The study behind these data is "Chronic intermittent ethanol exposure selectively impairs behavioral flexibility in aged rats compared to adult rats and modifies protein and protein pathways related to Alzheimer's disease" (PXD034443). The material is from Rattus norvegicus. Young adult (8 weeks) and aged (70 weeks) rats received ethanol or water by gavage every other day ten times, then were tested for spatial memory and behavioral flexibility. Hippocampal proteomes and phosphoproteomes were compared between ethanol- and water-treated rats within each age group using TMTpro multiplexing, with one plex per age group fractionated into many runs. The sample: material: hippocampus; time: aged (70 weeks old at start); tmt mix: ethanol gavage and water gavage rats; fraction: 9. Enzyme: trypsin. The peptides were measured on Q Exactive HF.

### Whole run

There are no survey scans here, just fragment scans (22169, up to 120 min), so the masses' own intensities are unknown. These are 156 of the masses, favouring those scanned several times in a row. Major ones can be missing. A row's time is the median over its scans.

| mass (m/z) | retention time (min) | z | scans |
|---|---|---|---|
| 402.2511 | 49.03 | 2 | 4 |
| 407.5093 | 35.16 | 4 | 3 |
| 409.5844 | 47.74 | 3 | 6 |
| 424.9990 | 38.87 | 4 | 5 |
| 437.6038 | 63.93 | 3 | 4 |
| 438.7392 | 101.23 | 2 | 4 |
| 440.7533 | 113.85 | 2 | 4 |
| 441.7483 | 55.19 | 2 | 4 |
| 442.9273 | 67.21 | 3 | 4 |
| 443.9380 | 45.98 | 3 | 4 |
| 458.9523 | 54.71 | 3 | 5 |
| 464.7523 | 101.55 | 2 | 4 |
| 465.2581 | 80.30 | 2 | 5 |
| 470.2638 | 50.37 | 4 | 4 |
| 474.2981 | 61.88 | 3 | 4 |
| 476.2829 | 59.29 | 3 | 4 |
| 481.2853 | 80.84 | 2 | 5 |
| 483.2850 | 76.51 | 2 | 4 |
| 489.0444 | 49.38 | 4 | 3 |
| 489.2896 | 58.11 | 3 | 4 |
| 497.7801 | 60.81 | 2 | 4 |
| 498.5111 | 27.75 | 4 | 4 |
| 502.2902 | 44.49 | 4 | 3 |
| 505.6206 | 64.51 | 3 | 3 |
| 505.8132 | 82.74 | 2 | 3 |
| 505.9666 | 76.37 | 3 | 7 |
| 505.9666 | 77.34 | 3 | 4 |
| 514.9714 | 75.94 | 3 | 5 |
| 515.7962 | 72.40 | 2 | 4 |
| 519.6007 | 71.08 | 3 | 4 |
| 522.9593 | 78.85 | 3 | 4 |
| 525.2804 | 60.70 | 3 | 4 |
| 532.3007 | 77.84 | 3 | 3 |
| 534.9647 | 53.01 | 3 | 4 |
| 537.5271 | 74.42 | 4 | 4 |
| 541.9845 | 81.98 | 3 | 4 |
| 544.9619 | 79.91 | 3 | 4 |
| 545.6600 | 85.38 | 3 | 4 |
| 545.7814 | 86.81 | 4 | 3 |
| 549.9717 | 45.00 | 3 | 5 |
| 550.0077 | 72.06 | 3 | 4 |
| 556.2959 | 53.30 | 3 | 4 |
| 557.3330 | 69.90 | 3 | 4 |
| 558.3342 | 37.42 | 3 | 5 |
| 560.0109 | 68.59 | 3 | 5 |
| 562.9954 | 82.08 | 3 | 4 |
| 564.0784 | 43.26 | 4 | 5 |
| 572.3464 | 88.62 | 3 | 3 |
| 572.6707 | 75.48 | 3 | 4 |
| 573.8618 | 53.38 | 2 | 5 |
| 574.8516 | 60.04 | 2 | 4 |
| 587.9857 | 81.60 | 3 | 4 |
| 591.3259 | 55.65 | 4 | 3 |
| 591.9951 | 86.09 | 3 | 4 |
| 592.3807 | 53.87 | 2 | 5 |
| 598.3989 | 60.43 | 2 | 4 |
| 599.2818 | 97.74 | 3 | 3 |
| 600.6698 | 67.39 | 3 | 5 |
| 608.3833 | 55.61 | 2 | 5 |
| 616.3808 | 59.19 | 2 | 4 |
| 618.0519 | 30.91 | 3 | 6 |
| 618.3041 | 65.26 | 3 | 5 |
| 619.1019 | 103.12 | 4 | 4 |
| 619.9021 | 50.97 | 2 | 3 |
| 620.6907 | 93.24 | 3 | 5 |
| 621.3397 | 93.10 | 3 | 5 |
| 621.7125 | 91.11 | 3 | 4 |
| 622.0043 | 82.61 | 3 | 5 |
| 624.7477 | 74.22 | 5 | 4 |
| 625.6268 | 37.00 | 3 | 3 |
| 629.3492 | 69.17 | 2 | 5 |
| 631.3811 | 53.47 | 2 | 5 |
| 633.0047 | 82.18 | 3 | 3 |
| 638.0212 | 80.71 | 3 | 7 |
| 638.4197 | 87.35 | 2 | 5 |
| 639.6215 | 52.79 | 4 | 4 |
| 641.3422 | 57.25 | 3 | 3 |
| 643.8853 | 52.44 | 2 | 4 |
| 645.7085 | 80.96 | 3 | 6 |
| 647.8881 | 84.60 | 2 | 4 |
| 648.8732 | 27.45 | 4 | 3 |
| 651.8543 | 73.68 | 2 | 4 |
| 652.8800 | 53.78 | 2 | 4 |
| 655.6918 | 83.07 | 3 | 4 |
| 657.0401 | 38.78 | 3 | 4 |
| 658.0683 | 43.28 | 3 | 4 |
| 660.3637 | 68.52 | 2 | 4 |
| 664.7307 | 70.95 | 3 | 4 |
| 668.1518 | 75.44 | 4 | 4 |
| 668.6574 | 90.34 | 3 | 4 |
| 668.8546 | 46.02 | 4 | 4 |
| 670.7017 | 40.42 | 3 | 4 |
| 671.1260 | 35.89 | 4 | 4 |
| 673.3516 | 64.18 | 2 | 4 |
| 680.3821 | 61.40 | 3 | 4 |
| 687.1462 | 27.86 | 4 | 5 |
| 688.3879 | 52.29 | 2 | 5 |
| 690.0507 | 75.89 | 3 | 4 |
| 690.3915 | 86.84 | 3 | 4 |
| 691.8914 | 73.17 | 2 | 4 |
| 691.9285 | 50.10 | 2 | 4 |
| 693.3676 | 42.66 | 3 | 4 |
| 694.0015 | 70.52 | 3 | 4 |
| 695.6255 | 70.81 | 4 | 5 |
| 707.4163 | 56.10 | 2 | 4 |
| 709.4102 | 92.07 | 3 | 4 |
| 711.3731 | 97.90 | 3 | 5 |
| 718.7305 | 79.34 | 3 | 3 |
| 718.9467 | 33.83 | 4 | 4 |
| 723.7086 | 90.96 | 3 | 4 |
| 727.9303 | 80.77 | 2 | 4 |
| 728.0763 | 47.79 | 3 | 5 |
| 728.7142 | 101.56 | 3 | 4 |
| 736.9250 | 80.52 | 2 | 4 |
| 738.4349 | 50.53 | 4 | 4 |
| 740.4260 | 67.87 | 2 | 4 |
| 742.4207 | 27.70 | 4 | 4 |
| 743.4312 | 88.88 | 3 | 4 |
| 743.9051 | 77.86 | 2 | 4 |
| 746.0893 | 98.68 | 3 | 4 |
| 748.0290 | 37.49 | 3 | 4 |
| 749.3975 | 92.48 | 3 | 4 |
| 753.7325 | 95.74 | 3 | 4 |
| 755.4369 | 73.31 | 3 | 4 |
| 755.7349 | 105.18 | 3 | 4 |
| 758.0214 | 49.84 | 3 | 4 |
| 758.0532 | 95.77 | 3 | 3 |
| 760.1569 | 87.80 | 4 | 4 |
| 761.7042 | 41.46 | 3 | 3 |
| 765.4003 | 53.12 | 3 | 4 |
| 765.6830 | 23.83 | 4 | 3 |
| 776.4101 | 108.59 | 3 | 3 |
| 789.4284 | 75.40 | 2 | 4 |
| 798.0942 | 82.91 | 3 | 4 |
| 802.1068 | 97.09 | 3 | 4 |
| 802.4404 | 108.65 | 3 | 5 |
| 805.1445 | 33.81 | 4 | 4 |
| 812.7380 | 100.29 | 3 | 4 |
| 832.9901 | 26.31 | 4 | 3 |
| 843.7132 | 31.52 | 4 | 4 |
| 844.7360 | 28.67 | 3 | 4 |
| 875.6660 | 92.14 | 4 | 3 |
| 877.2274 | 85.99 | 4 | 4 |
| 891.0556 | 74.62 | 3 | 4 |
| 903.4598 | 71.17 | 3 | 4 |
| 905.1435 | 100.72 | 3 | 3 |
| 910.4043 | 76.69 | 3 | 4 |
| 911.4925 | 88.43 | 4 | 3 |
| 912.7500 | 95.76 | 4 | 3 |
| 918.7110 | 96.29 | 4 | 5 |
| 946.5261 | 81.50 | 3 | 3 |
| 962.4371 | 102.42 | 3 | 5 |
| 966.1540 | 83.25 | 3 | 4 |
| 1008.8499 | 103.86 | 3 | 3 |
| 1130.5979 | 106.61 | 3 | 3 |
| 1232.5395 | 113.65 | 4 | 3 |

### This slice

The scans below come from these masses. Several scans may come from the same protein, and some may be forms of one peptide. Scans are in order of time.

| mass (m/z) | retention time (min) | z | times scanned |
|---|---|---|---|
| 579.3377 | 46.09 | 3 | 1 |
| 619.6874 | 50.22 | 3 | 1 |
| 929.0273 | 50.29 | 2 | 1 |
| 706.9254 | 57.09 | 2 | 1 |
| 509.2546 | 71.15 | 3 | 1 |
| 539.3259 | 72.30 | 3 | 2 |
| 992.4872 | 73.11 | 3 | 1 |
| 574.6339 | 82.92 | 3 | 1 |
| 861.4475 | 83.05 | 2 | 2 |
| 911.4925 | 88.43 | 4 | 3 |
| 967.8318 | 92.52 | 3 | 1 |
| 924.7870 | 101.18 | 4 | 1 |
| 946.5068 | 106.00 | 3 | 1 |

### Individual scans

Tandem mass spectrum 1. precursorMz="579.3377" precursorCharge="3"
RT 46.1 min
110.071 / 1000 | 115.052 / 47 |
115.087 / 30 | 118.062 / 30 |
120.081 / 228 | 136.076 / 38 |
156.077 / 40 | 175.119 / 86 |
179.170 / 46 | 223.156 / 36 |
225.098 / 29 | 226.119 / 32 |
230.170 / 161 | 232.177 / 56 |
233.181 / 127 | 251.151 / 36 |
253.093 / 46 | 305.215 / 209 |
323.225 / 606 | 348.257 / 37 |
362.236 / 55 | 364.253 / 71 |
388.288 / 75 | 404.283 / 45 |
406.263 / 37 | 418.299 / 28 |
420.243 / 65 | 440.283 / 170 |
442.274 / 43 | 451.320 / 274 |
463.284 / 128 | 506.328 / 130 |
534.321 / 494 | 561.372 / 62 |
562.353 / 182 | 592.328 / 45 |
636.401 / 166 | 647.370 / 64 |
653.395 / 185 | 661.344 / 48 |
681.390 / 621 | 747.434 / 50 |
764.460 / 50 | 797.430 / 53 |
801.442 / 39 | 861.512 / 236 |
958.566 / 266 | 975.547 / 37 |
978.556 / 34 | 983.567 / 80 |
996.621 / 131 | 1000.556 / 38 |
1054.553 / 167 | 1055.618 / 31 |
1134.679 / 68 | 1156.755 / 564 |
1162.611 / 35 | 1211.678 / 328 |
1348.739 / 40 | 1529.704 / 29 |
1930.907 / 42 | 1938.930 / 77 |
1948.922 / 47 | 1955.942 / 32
Fragment annotation: 681.390 b4 | 534.321 b3 | 451.320 y1 | 958.566 y6 | 861.512 y5 | 120.081 immonium F | 305.215 whole tag | 653.395 a4 | 562.353 y2-NH3 | 636.401 y3 | 506.328 a3 | 463.284 b2 | 561.372 y2-H2O | 747.434 y4-NH3 | 764.460 y4 | 406.263 b1 | 1055.618 y7
Peptide: (+304.21)-TGAFPPPQGQK(+304.21)
ID confidence: high
From: Lysophosphatidylglycerol acyltransferase 1 (Lpgat1, F1LTX8)

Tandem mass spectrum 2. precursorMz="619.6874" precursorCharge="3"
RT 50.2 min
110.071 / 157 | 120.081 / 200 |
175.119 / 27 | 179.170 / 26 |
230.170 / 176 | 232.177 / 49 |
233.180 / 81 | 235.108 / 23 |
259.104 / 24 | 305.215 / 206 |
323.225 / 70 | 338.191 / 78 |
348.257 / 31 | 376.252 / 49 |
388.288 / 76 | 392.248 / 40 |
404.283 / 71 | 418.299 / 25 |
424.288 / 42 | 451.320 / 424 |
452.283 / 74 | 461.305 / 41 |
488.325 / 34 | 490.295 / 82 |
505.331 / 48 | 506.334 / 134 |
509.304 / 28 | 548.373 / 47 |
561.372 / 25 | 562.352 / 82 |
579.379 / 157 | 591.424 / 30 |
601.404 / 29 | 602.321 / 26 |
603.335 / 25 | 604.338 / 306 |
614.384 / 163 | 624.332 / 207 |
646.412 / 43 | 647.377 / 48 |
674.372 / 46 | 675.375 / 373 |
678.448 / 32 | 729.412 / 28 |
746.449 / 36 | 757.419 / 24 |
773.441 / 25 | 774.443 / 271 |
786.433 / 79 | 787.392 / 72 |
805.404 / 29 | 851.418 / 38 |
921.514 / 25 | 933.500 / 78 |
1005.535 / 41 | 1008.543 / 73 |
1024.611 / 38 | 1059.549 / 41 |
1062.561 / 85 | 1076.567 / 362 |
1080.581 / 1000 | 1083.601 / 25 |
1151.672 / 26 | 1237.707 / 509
Fragment annotation: 451.320 y1 | 675.375 b4 | 604.338 b3 | 774.443 b5 | 305.215 whole tag | 120.081 immonium F | 579.379 y2 | 562.352 y2-NH3 | 490.295 b2 | 1008.543 b7 | 376.252 b1 | 647.377 a4 | 746.449 a5 | 678.448 y3 | 348.257 a1 | 921.514 b6 | 561.372 y2-H2O | 259.104 internal SGN | 757.419 b5-NH3
Peptide: (+304.21)-ANNAVFSGNVQK(+304.21)
ID confidence: high
From: RCG57190 (Btbd8, A6KPJ4)

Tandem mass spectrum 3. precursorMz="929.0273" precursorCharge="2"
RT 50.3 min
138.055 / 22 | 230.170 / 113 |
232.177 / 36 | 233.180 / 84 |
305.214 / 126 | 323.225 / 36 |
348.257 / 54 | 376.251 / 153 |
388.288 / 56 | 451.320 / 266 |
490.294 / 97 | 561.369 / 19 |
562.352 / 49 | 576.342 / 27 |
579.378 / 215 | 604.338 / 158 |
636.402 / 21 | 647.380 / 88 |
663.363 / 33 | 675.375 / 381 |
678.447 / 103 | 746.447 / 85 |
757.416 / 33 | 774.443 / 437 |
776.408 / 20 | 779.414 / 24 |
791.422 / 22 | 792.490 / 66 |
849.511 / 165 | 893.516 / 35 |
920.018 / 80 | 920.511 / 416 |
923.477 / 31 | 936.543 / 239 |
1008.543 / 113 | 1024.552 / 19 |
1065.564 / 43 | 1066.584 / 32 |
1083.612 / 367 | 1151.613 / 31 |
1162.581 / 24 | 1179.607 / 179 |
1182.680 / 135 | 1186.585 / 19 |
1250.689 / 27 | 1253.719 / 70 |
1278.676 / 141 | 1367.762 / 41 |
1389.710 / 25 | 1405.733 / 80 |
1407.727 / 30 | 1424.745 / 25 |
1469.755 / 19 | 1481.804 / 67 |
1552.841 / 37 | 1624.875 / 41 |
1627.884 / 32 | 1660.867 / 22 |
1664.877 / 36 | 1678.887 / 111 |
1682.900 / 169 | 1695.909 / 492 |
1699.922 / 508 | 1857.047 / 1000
The same neutral mass as scan 2, at another charge and at about the same time. Recurring here: that scan's b2, b3, b4, b5, b7, y1, y2 and y3.
Fragment annotation: 1857.047 precursor | 774.443 b5 | 920.511 precursor-NH3(2+) | 675.375 b4 | 1083.612 y7 | 451.320 y1 | 936.543 y6 | 579.378 y2 | 1179.607 b9 | 849.511 y5 | 604.338 b3 | 376.251 b1 | 1278.676 b10 | 1182.680 y8 | 305.214 whole tag | 1008.543 b7 | 678.447 y3 | 490.294 b2 | 647.380 a4 | 746.447 a5 | 920.018 precursor-H2O(2+) | 1253.719 y9 | 1481.804 y11 | 792.490 y4 | 348.257 a1 | 562.352 y2-NH3 | 1065.564 b8 | 1367.762 y10 | 757.416 b5-NH3 | 1066.584 y7-NH3 | 1151.613 a9 | 1250.689 a10 | 576.342 a3 | 1389.710 b11-NH3 | 1162.581 b9-NH3 | 561.369 y2-H2O
Peptide: (+304.21)-ANNAVFSGNVQK(+304.21)
ID confidence: high
From: RCG57190 (Btbd8, A6KPJ4)

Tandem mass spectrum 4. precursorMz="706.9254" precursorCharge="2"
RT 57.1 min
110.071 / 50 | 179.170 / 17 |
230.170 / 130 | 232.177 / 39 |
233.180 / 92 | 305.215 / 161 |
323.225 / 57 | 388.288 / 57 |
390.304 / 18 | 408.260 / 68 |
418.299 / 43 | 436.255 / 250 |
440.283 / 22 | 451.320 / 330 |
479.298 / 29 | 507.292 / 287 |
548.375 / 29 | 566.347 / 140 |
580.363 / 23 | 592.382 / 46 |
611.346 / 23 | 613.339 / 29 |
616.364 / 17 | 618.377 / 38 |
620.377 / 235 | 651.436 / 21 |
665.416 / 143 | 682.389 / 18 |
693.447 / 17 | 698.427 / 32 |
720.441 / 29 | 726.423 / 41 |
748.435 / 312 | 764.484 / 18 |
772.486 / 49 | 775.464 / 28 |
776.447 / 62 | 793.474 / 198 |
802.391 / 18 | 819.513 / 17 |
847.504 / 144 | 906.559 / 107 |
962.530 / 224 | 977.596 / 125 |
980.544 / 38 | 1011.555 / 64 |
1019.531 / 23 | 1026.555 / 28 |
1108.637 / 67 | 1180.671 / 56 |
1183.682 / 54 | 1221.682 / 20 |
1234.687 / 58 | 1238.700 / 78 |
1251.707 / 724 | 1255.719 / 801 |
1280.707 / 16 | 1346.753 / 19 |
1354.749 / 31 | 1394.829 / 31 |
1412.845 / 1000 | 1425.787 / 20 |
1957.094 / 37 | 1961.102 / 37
Fragment annotation: 1412.845 precursor | 451.320 y1 | 748.435 b4 | 507.292 b2 | 436.255 b1 | 620.377 b3 | 962.530 b6 | 793.474 y4 | 305.215 whole tag | 847.504 b5 | 665.416 y3 | 566.347 y2 | 977.596 y6 | 906.559 y5 | 408.260 a1 | 776.447 y4-NH3 | 592.382 a3 | 479.298 a2 | 720.441 a4 | 775.464 y4-H2O | 819.513 a5
Peptide: (+304.21)-MAIQVDK(+304.21)
ID confidence: high
From: Trafficking protein particle complex subunit 9 (Trappc9, E9PU02)

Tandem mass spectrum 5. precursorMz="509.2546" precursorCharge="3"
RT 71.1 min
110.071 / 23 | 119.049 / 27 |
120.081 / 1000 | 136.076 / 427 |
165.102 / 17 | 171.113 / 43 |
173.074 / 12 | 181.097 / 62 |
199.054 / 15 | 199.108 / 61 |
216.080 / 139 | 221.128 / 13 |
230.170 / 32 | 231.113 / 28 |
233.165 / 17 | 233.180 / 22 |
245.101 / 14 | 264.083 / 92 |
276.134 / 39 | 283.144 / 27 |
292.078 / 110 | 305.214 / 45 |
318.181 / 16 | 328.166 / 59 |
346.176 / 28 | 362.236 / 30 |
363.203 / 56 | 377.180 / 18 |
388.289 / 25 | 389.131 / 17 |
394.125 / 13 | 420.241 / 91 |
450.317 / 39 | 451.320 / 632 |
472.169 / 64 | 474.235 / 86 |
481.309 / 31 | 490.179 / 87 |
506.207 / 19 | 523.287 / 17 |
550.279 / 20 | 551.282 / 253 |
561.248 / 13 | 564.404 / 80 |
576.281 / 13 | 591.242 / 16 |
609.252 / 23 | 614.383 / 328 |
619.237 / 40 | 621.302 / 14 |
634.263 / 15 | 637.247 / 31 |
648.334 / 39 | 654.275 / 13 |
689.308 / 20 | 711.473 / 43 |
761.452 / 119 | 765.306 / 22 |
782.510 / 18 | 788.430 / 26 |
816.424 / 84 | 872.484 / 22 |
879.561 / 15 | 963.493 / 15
Fragment annotation: 120.081 immonium F | 451.320 y1 | 136.076 immonium Y | 614.383 y2 | 761.452 y3 | 292.078 b2 | 264.083 a2 | 490.179 b4 | 474.235 internal PTFQ | 472.169 b4-H2O | 181.097 internal PT-H2O | 199.108 internal PT | 328.166 internal PTF-H2O | 305.214 whole tag | 171.113 internal PT-CO | 619.237 b5-H2O | 276.134 internal FQ | 637.247 b5 | 346.176 internal PTF | 609.252 a5 | 872.484 y4-NH3 | 765.306 b6 | 377.180 internal TFQ | 389.131 b3 | 621.302 internal PTFQF
Peptide: C(+57.02)MPTFQFYK(+304.21)
ID confidence: high
From: Thioredoxin (Txn, P11232)

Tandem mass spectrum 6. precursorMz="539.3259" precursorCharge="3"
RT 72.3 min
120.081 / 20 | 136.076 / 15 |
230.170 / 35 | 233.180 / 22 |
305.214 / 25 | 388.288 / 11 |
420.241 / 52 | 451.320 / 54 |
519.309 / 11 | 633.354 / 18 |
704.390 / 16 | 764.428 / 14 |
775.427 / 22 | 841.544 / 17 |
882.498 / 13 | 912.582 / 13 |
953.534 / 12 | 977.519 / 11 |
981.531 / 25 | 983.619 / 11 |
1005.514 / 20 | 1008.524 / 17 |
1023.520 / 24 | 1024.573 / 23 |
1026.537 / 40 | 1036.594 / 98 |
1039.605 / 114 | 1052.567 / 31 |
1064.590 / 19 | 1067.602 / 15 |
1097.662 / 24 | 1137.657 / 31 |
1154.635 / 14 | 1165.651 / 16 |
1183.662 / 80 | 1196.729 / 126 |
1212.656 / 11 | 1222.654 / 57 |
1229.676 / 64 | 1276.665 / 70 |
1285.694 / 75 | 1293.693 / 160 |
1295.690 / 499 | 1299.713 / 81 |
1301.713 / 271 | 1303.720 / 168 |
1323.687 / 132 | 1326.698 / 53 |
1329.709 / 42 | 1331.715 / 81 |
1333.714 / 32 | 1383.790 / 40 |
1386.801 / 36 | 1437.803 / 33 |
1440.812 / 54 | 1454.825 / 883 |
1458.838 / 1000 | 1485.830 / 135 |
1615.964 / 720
Fragment annotation: nothing assigned
Peptide: unidentified

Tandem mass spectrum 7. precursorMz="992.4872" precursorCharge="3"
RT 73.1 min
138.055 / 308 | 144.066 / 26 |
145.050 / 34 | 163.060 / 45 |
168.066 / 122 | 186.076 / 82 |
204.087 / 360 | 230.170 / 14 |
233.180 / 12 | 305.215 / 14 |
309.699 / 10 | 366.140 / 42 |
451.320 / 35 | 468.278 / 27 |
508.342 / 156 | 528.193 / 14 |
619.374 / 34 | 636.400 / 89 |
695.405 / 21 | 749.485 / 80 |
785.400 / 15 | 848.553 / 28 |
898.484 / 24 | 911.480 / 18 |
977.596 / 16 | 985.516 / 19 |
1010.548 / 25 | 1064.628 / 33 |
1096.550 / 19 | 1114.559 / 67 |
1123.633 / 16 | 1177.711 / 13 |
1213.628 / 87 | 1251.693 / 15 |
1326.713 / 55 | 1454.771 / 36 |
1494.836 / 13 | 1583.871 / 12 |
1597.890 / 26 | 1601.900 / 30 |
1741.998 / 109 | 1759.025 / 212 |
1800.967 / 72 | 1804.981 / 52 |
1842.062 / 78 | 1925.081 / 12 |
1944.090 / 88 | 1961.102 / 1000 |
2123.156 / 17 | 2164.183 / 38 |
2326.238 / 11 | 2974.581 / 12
Fragment annotation: nothing assigned
Peptide: unknown

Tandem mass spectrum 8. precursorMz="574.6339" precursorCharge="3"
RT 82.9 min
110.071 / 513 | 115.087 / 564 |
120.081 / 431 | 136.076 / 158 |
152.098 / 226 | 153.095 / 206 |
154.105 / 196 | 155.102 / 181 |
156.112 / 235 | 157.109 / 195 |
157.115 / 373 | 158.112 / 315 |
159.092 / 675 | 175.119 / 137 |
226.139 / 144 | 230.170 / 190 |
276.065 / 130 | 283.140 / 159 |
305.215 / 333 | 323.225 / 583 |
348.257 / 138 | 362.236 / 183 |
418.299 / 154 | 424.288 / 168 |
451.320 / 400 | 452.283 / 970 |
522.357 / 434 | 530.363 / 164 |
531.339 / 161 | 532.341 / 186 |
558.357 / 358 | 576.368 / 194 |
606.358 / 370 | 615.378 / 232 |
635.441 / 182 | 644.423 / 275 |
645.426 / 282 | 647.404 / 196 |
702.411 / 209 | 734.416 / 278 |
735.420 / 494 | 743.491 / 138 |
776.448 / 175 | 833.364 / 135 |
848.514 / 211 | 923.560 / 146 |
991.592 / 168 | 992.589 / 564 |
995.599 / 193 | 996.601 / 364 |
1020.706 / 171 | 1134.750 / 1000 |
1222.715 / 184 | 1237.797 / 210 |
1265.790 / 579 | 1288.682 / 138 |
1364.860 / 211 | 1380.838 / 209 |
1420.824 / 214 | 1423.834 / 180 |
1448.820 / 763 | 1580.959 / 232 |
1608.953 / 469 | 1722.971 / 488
Fragment annotation: 558.357 b3-H2O | 305.215 whole tag | 647.404 b4 | 157.109 y1-H2O | 576.368 b3 | 776.448 b5 | 175.119 y1 | 833.364 y7
Peptide: (+304.21)-SIAAELDELADDR
ID confidence: fairly high
From: Syntaxin 16 (Stx16, D3Z9R7)

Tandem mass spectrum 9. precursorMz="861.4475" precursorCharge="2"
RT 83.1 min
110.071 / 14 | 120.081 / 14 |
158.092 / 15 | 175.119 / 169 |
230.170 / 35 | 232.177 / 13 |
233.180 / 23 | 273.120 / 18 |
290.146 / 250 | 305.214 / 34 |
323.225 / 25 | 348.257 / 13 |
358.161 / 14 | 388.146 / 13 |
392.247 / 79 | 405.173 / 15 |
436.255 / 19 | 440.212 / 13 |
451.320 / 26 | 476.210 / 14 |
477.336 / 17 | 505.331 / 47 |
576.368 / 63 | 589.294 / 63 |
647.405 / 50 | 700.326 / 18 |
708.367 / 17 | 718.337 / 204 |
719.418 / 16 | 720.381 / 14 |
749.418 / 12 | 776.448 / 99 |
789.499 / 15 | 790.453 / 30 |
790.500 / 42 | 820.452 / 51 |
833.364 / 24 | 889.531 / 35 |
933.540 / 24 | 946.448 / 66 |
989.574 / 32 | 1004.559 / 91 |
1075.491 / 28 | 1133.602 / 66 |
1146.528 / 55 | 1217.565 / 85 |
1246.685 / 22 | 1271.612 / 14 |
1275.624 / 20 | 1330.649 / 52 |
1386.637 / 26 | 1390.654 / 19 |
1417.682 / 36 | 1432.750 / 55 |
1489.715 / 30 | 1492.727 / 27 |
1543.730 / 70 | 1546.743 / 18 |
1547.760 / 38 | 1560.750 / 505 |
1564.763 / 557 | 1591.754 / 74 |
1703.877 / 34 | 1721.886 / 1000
Same neutral mass as scan 8, at another charge and at about the same time. Shared peaks include scan 8's b3, b4, b5, y1 and y7.
Fragment annotation: 1721.886 precursor | 290.146 y2 | 718.337 y6 | 175.119 y1 | 776.448 b5 | 1004.559 b7 | 1217.565 y11 | 392.247 b1 | 1133.602 b8 | 946.448 y8 | 589.294 y5 | 576.368 b3 | 1432.750 b11 | 1146.528 y10 | 1330.649 y12 | 647.405 b4 | 505.331 b2 | 889.531 b6 | 305.214 whole tag | 1075.491 y9 | 833.364 y7 | 1246.685 b9 | 700.326 y6-H2O | 273.120 y2-NH3 | 477.336 a2 | 405.173 y3 | 158.092 y1-NH3 | 476.210 y4 | 358.161 internal ELD | 388.146 y3-NH3
Peptide: (+304.21)-SIAAELDELADDR
ID confidence: high
From: Syntaxin 16 (Stx16, D3Z9R7)

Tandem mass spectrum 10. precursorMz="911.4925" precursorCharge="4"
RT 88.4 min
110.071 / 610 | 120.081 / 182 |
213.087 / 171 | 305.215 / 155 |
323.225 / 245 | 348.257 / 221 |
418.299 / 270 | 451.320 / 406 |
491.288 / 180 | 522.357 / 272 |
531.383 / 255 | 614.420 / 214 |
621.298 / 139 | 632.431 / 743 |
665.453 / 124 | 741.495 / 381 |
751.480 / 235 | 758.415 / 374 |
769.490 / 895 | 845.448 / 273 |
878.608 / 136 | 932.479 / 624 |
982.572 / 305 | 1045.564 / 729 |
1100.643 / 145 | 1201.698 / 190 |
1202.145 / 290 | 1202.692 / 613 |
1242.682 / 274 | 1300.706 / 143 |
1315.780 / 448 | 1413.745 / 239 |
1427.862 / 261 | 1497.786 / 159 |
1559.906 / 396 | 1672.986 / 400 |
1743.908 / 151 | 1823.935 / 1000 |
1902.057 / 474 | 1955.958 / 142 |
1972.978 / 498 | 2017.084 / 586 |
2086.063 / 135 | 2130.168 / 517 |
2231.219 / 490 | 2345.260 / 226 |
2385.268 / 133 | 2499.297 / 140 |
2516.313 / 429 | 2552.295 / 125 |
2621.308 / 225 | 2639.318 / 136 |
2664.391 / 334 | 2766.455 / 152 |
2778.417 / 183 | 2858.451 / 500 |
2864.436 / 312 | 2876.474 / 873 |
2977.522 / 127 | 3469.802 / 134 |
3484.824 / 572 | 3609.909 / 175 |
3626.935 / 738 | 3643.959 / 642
Fragment annotation: nothing assigned
Peptide: not identified

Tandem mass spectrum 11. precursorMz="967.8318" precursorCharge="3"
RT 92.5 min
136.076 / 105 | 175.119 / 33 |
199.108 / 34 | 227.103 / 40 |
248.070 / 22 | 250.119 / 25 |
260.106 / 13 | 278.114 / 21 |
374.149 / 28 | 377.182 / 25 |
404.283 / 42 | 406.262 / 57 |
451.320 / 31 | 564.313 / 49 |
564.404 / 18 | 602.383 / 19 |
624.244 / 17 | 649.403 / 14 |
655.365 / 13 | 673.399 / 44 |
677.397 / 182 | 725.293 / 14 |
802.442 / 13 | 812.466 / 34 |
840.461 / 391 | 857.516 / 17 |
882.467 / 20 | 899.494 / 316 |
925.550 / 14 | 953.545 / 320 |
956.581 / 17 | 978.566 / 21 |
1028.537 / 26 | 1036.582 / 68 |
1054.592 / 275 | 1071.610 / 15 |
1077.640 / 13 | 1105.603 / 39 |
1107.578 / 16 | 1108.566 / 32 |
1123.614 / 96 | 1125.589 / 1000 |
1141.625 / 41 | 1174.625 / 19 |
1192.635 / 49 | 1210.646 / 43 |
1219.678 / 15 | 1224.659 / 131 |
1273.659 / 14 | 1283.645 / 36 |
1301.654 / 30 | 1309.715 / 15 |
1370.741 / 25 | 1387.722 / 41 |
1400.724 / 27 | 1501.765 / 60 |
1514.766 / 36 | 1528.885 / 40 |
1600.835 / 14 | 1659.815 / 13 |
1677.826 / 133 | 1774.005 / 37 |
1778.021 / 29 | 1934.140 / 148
Fragment annotation: 1125.589 y10 | 840.461 b4 | 953.545 b5 | 899.494 y8 | 1054.592 b6 | 677.397 b3 | 1677.826 b11 | 1224.659 y11 | 136.076 immonium Y | 1123.614 b7-H2O | 1036.582 b6-H2O | 1501.765 y13 | 564.313 b2 | 673.399 y6 | 404.283 b1 | 1387.722 y12 | 1141.625 b7 | 227.103 internal PE | 1514.766 b10 | 1283.645 b8-H2O | 199.108 internal PE-CO | 812.466 a4 | 175.119 y1 | 1108.566 y10-NH3 | 1301.654 b8 | 374.149 internal C(+57.02)VN | 1400.724 b9 | 1028.537 y9 | 250.119 internal NY-CO | 377.182 internal VNY | 248.070 internal SC(+57.02) | 278.114 internal NY | 882.467 y8-NH3 | 1107.578 y10-H2O | 649.403 a3 | 1273.659 a8 | 925.550 a5 | 1600.835 y14 | 1659.815 b11-H2O | 802.442 y7 | 260.106 internal C(+57.02)V
Peptide: (+304.21)-VC(+57.02)LYLTSC(+57.02)VNYVPEPENSALLR
ID confidence: high
From: 26S proteasome non-ATPase regulatory subunit 2 (Psmd2, Q4FZT9)

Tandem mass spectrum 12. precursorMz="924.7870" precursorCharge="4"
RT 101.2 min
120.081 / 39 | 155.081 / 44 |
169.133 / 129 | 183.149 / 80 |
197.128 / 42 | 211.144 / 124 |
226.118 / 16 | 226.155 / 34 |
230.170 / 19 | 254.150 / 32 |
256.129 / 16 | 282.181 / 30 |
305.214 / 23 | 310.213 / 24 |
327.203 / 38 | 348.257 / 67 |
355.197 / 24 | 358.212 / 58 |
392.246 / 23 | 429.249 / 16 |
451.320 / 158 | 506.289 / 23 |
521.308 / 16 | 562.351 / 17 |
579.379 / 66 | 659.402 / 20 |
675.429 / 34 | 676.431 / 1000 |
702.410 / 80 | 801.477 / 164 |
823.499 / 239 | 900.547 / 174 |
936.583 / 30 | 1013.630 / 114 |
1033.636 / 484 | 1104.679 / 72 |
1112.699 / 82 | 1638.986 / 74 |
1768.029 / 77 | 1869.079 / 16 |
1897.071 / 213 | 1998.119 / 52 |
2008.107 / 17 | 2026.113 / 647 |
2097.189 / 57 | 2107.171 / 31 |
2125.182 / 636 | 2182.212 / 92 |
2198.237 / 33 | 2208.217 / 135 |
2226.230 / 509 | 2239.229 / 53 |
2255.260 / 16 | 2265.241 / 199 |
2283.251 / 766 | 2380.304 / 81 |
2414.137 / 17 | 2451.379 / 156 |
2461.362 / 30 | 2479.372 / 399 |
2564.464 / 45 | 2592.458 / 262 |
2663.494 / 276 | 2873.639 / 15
Fragment annotation: 676.431 y3 | 2283.251 b19 | 2026.113 b16 | 2125.182 b17 | 2226.230 b18 | 1033.636 y6 | 2479.372 b21 | 2663.494 b23 | 2592.458 b22 | 823.499 y4 | 1897.071 b15 | 2265.241 b19-H2O | 900.547 b7 | 801.477 b6 | 451.320 y1 | 2451.379 a21 | 2208.217 b18-H2O | 169.133 internal PV-CO | 211.144 internal PL | 1013.630 b8 | 1112.699 b9 | 2380.304 b20 | 702.410 b5 | 183.149 internal PL-CO | 1768.029 b14 | 1638.986 b13 | 1104.679 y7 | 579.379 y2 | 358.212 internal PLF | 2097.189 a17 | 1998.119 a16 | 2564.464 a22 | 155.081 internal GP | 197.128 internal PV | 120.081 immonium F | 2198.237 a18 | 254.150 internal GPV | 2107.171 b17-H2O | 2461.362 b21-H2O | 936.583 y5 | 282.181 internal IAP | 355.197 internal VTGP | 310.213 internal PVI | 392.246 b1 | 506.289 b3 | 305.214 whole tag | 659.402 y3-NH3 | 2008.107 b16-H2O | 562.351 y2-NH3 | 256.129 internal TGP | 429.249 internal APLF | 226.118 internal PQ | 2255.260 a19 | 1869.079 a15 | 2873.639 b25
Peptide: (+304.21)-SGGPVVVLVQLEREEEVTGPVIAPLFPQK(+304.21)
ID confidence: high
From: U5 small nuclear ribonucleoprotein 200 kDa helicase (Snrnp200, F1LNJ2)

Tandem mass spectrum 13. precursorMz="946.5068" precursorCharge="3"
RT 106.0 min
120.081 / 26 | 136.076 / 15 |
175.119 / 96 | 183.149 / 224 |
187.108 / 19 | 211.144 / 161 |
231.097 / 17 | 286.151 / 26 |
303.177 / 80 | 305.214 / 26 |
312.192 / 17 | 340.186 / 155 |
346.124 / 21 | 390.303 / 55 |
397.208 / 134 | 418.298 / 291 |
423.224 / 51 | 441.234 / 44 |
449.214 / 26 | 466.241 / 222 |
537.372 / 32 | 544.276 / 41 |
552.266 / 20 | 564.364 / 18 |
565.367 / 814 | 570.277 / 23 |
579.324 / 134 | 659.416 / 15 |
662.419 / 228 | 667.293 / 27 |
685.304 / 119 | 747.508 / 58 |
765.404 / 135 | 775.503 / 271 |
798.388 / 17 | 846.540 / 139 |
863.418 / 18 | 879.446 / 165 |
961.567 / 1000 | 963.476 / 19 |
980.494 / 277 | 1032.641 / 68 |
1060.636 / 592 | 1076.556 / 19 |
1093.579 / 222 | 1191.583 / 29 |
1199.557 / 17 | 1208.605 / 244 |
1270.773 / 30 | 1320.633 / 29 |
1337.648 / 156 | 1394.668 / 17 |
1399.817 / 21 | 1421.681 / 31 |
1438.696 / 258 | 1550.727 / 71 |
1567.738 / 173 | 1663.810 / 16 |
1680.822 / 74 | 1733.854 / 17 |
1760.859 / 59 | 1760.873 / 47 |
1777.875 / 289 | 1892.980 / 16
Fragment annotation: 961.567 b6 | 565.367 b2 | 1060.636 b7 | 418.298 b1 | 1777.875 y14 | 980.494 y7 | 775.503 b4 | 1438.696 y11 | 1208.605 y9 | 662.419 b3 | 183.149 internal PI-CO | 1093.579 y8 | 466.241 y3 | 1567.738 y12 | 879.446 y6 | 211.144 internal PI | 1337.648 y10 | 340.186 internal PLE | 846.540 b5 | 765.404 y5 | 397.208 internal PIAD | 579.324 y4 | 685.304 internal PLETED | 175.119 y1 | 303.177 y2 | 1680.822 y13 | 1032.641 a7 | 1760.859 y14-NH3 | 747.508 a4 | 390.303 a1 | 441.234 internal PLET | 537.372 a2 | 1421.681 y11-NH3 | 1270.773 b9 | 1320.633 y10-NH3 | 1191.583 y9-NH3 | 286.151 y2-NH3 | 449.214 y3-NH3 | 120.081 immonium F | 305.214 whole tag | 570.277 internal PLETE | 346.124 internal TED | 1399.817 b10 | 1076.556 y8-NH3 | 963.476 y7-NH3 | 231.097 internal ET | 1663.810 y13-NH3 | 136.076 immonium Y
Peptide: (+304.21)-IFPIADVPLETEDLTNWLYQR
ID confidence: high
From: Lysophosphatidylglycerol acyltransferase 1 (Lpgat1, F1LTX8)

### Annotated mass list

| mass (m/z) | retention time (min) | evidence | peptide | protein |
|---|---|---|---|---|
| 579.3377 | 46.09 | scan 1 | (+304.21)-TGAFPPPQGQK(+304.21) | Lpgat1 |
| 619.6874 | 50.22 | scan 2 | (+304.21)-ANNAVFSGNVQK(+304.21) | Btbd8 |
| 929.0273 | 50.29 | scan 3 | (+304.21)-ANNAVFSGNVQK(+304.21) | Btbd8 |
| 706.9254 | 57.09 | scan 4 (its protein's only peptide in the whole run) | (+304.21)-MAIQVDK(+304.21) | Trappc9 (rests on one peptide) |
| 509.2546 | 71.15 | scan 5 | C(+57.02)MPTFQFYK(+304.21) | Txn |
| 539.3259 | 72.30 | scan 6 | no label | - |
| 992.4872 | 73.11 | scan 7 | no label | - |
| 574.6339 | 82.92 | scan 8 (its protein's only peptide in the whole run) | (+304.21)-SIAAELDELADDR | Stx16 (rests on one peptide) |
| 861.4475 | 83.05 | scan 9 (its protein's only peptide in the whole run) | (+304.21)-SIAAELDELADDR | Stx16 (rests on one peptide) |
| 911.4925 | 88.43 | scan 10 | no label | - |
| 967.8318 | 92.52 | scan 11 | (+304.21)-VC(+57.02)LYLTSC(+57.02)VNYVPEPENSALLR | Psmd2 |
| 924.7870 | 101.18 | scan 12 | (+304.21)-SGGPVVVLVQLEREEEVTGPVIAPLFPQK(+304.21) | Snrnp200 |
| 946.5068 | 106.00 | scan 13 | (+304.21)-IFPIADVPLETEDLTNWLYQR | Lpgat1 |

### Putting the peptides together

- Scans 1 and 13: 2 peptides of Lysophosphatidylglycerol acyltransferase 1 (Lpgat1, F1LTX8). These scans cover residues 366-386 and 400-410 of its 450 residues.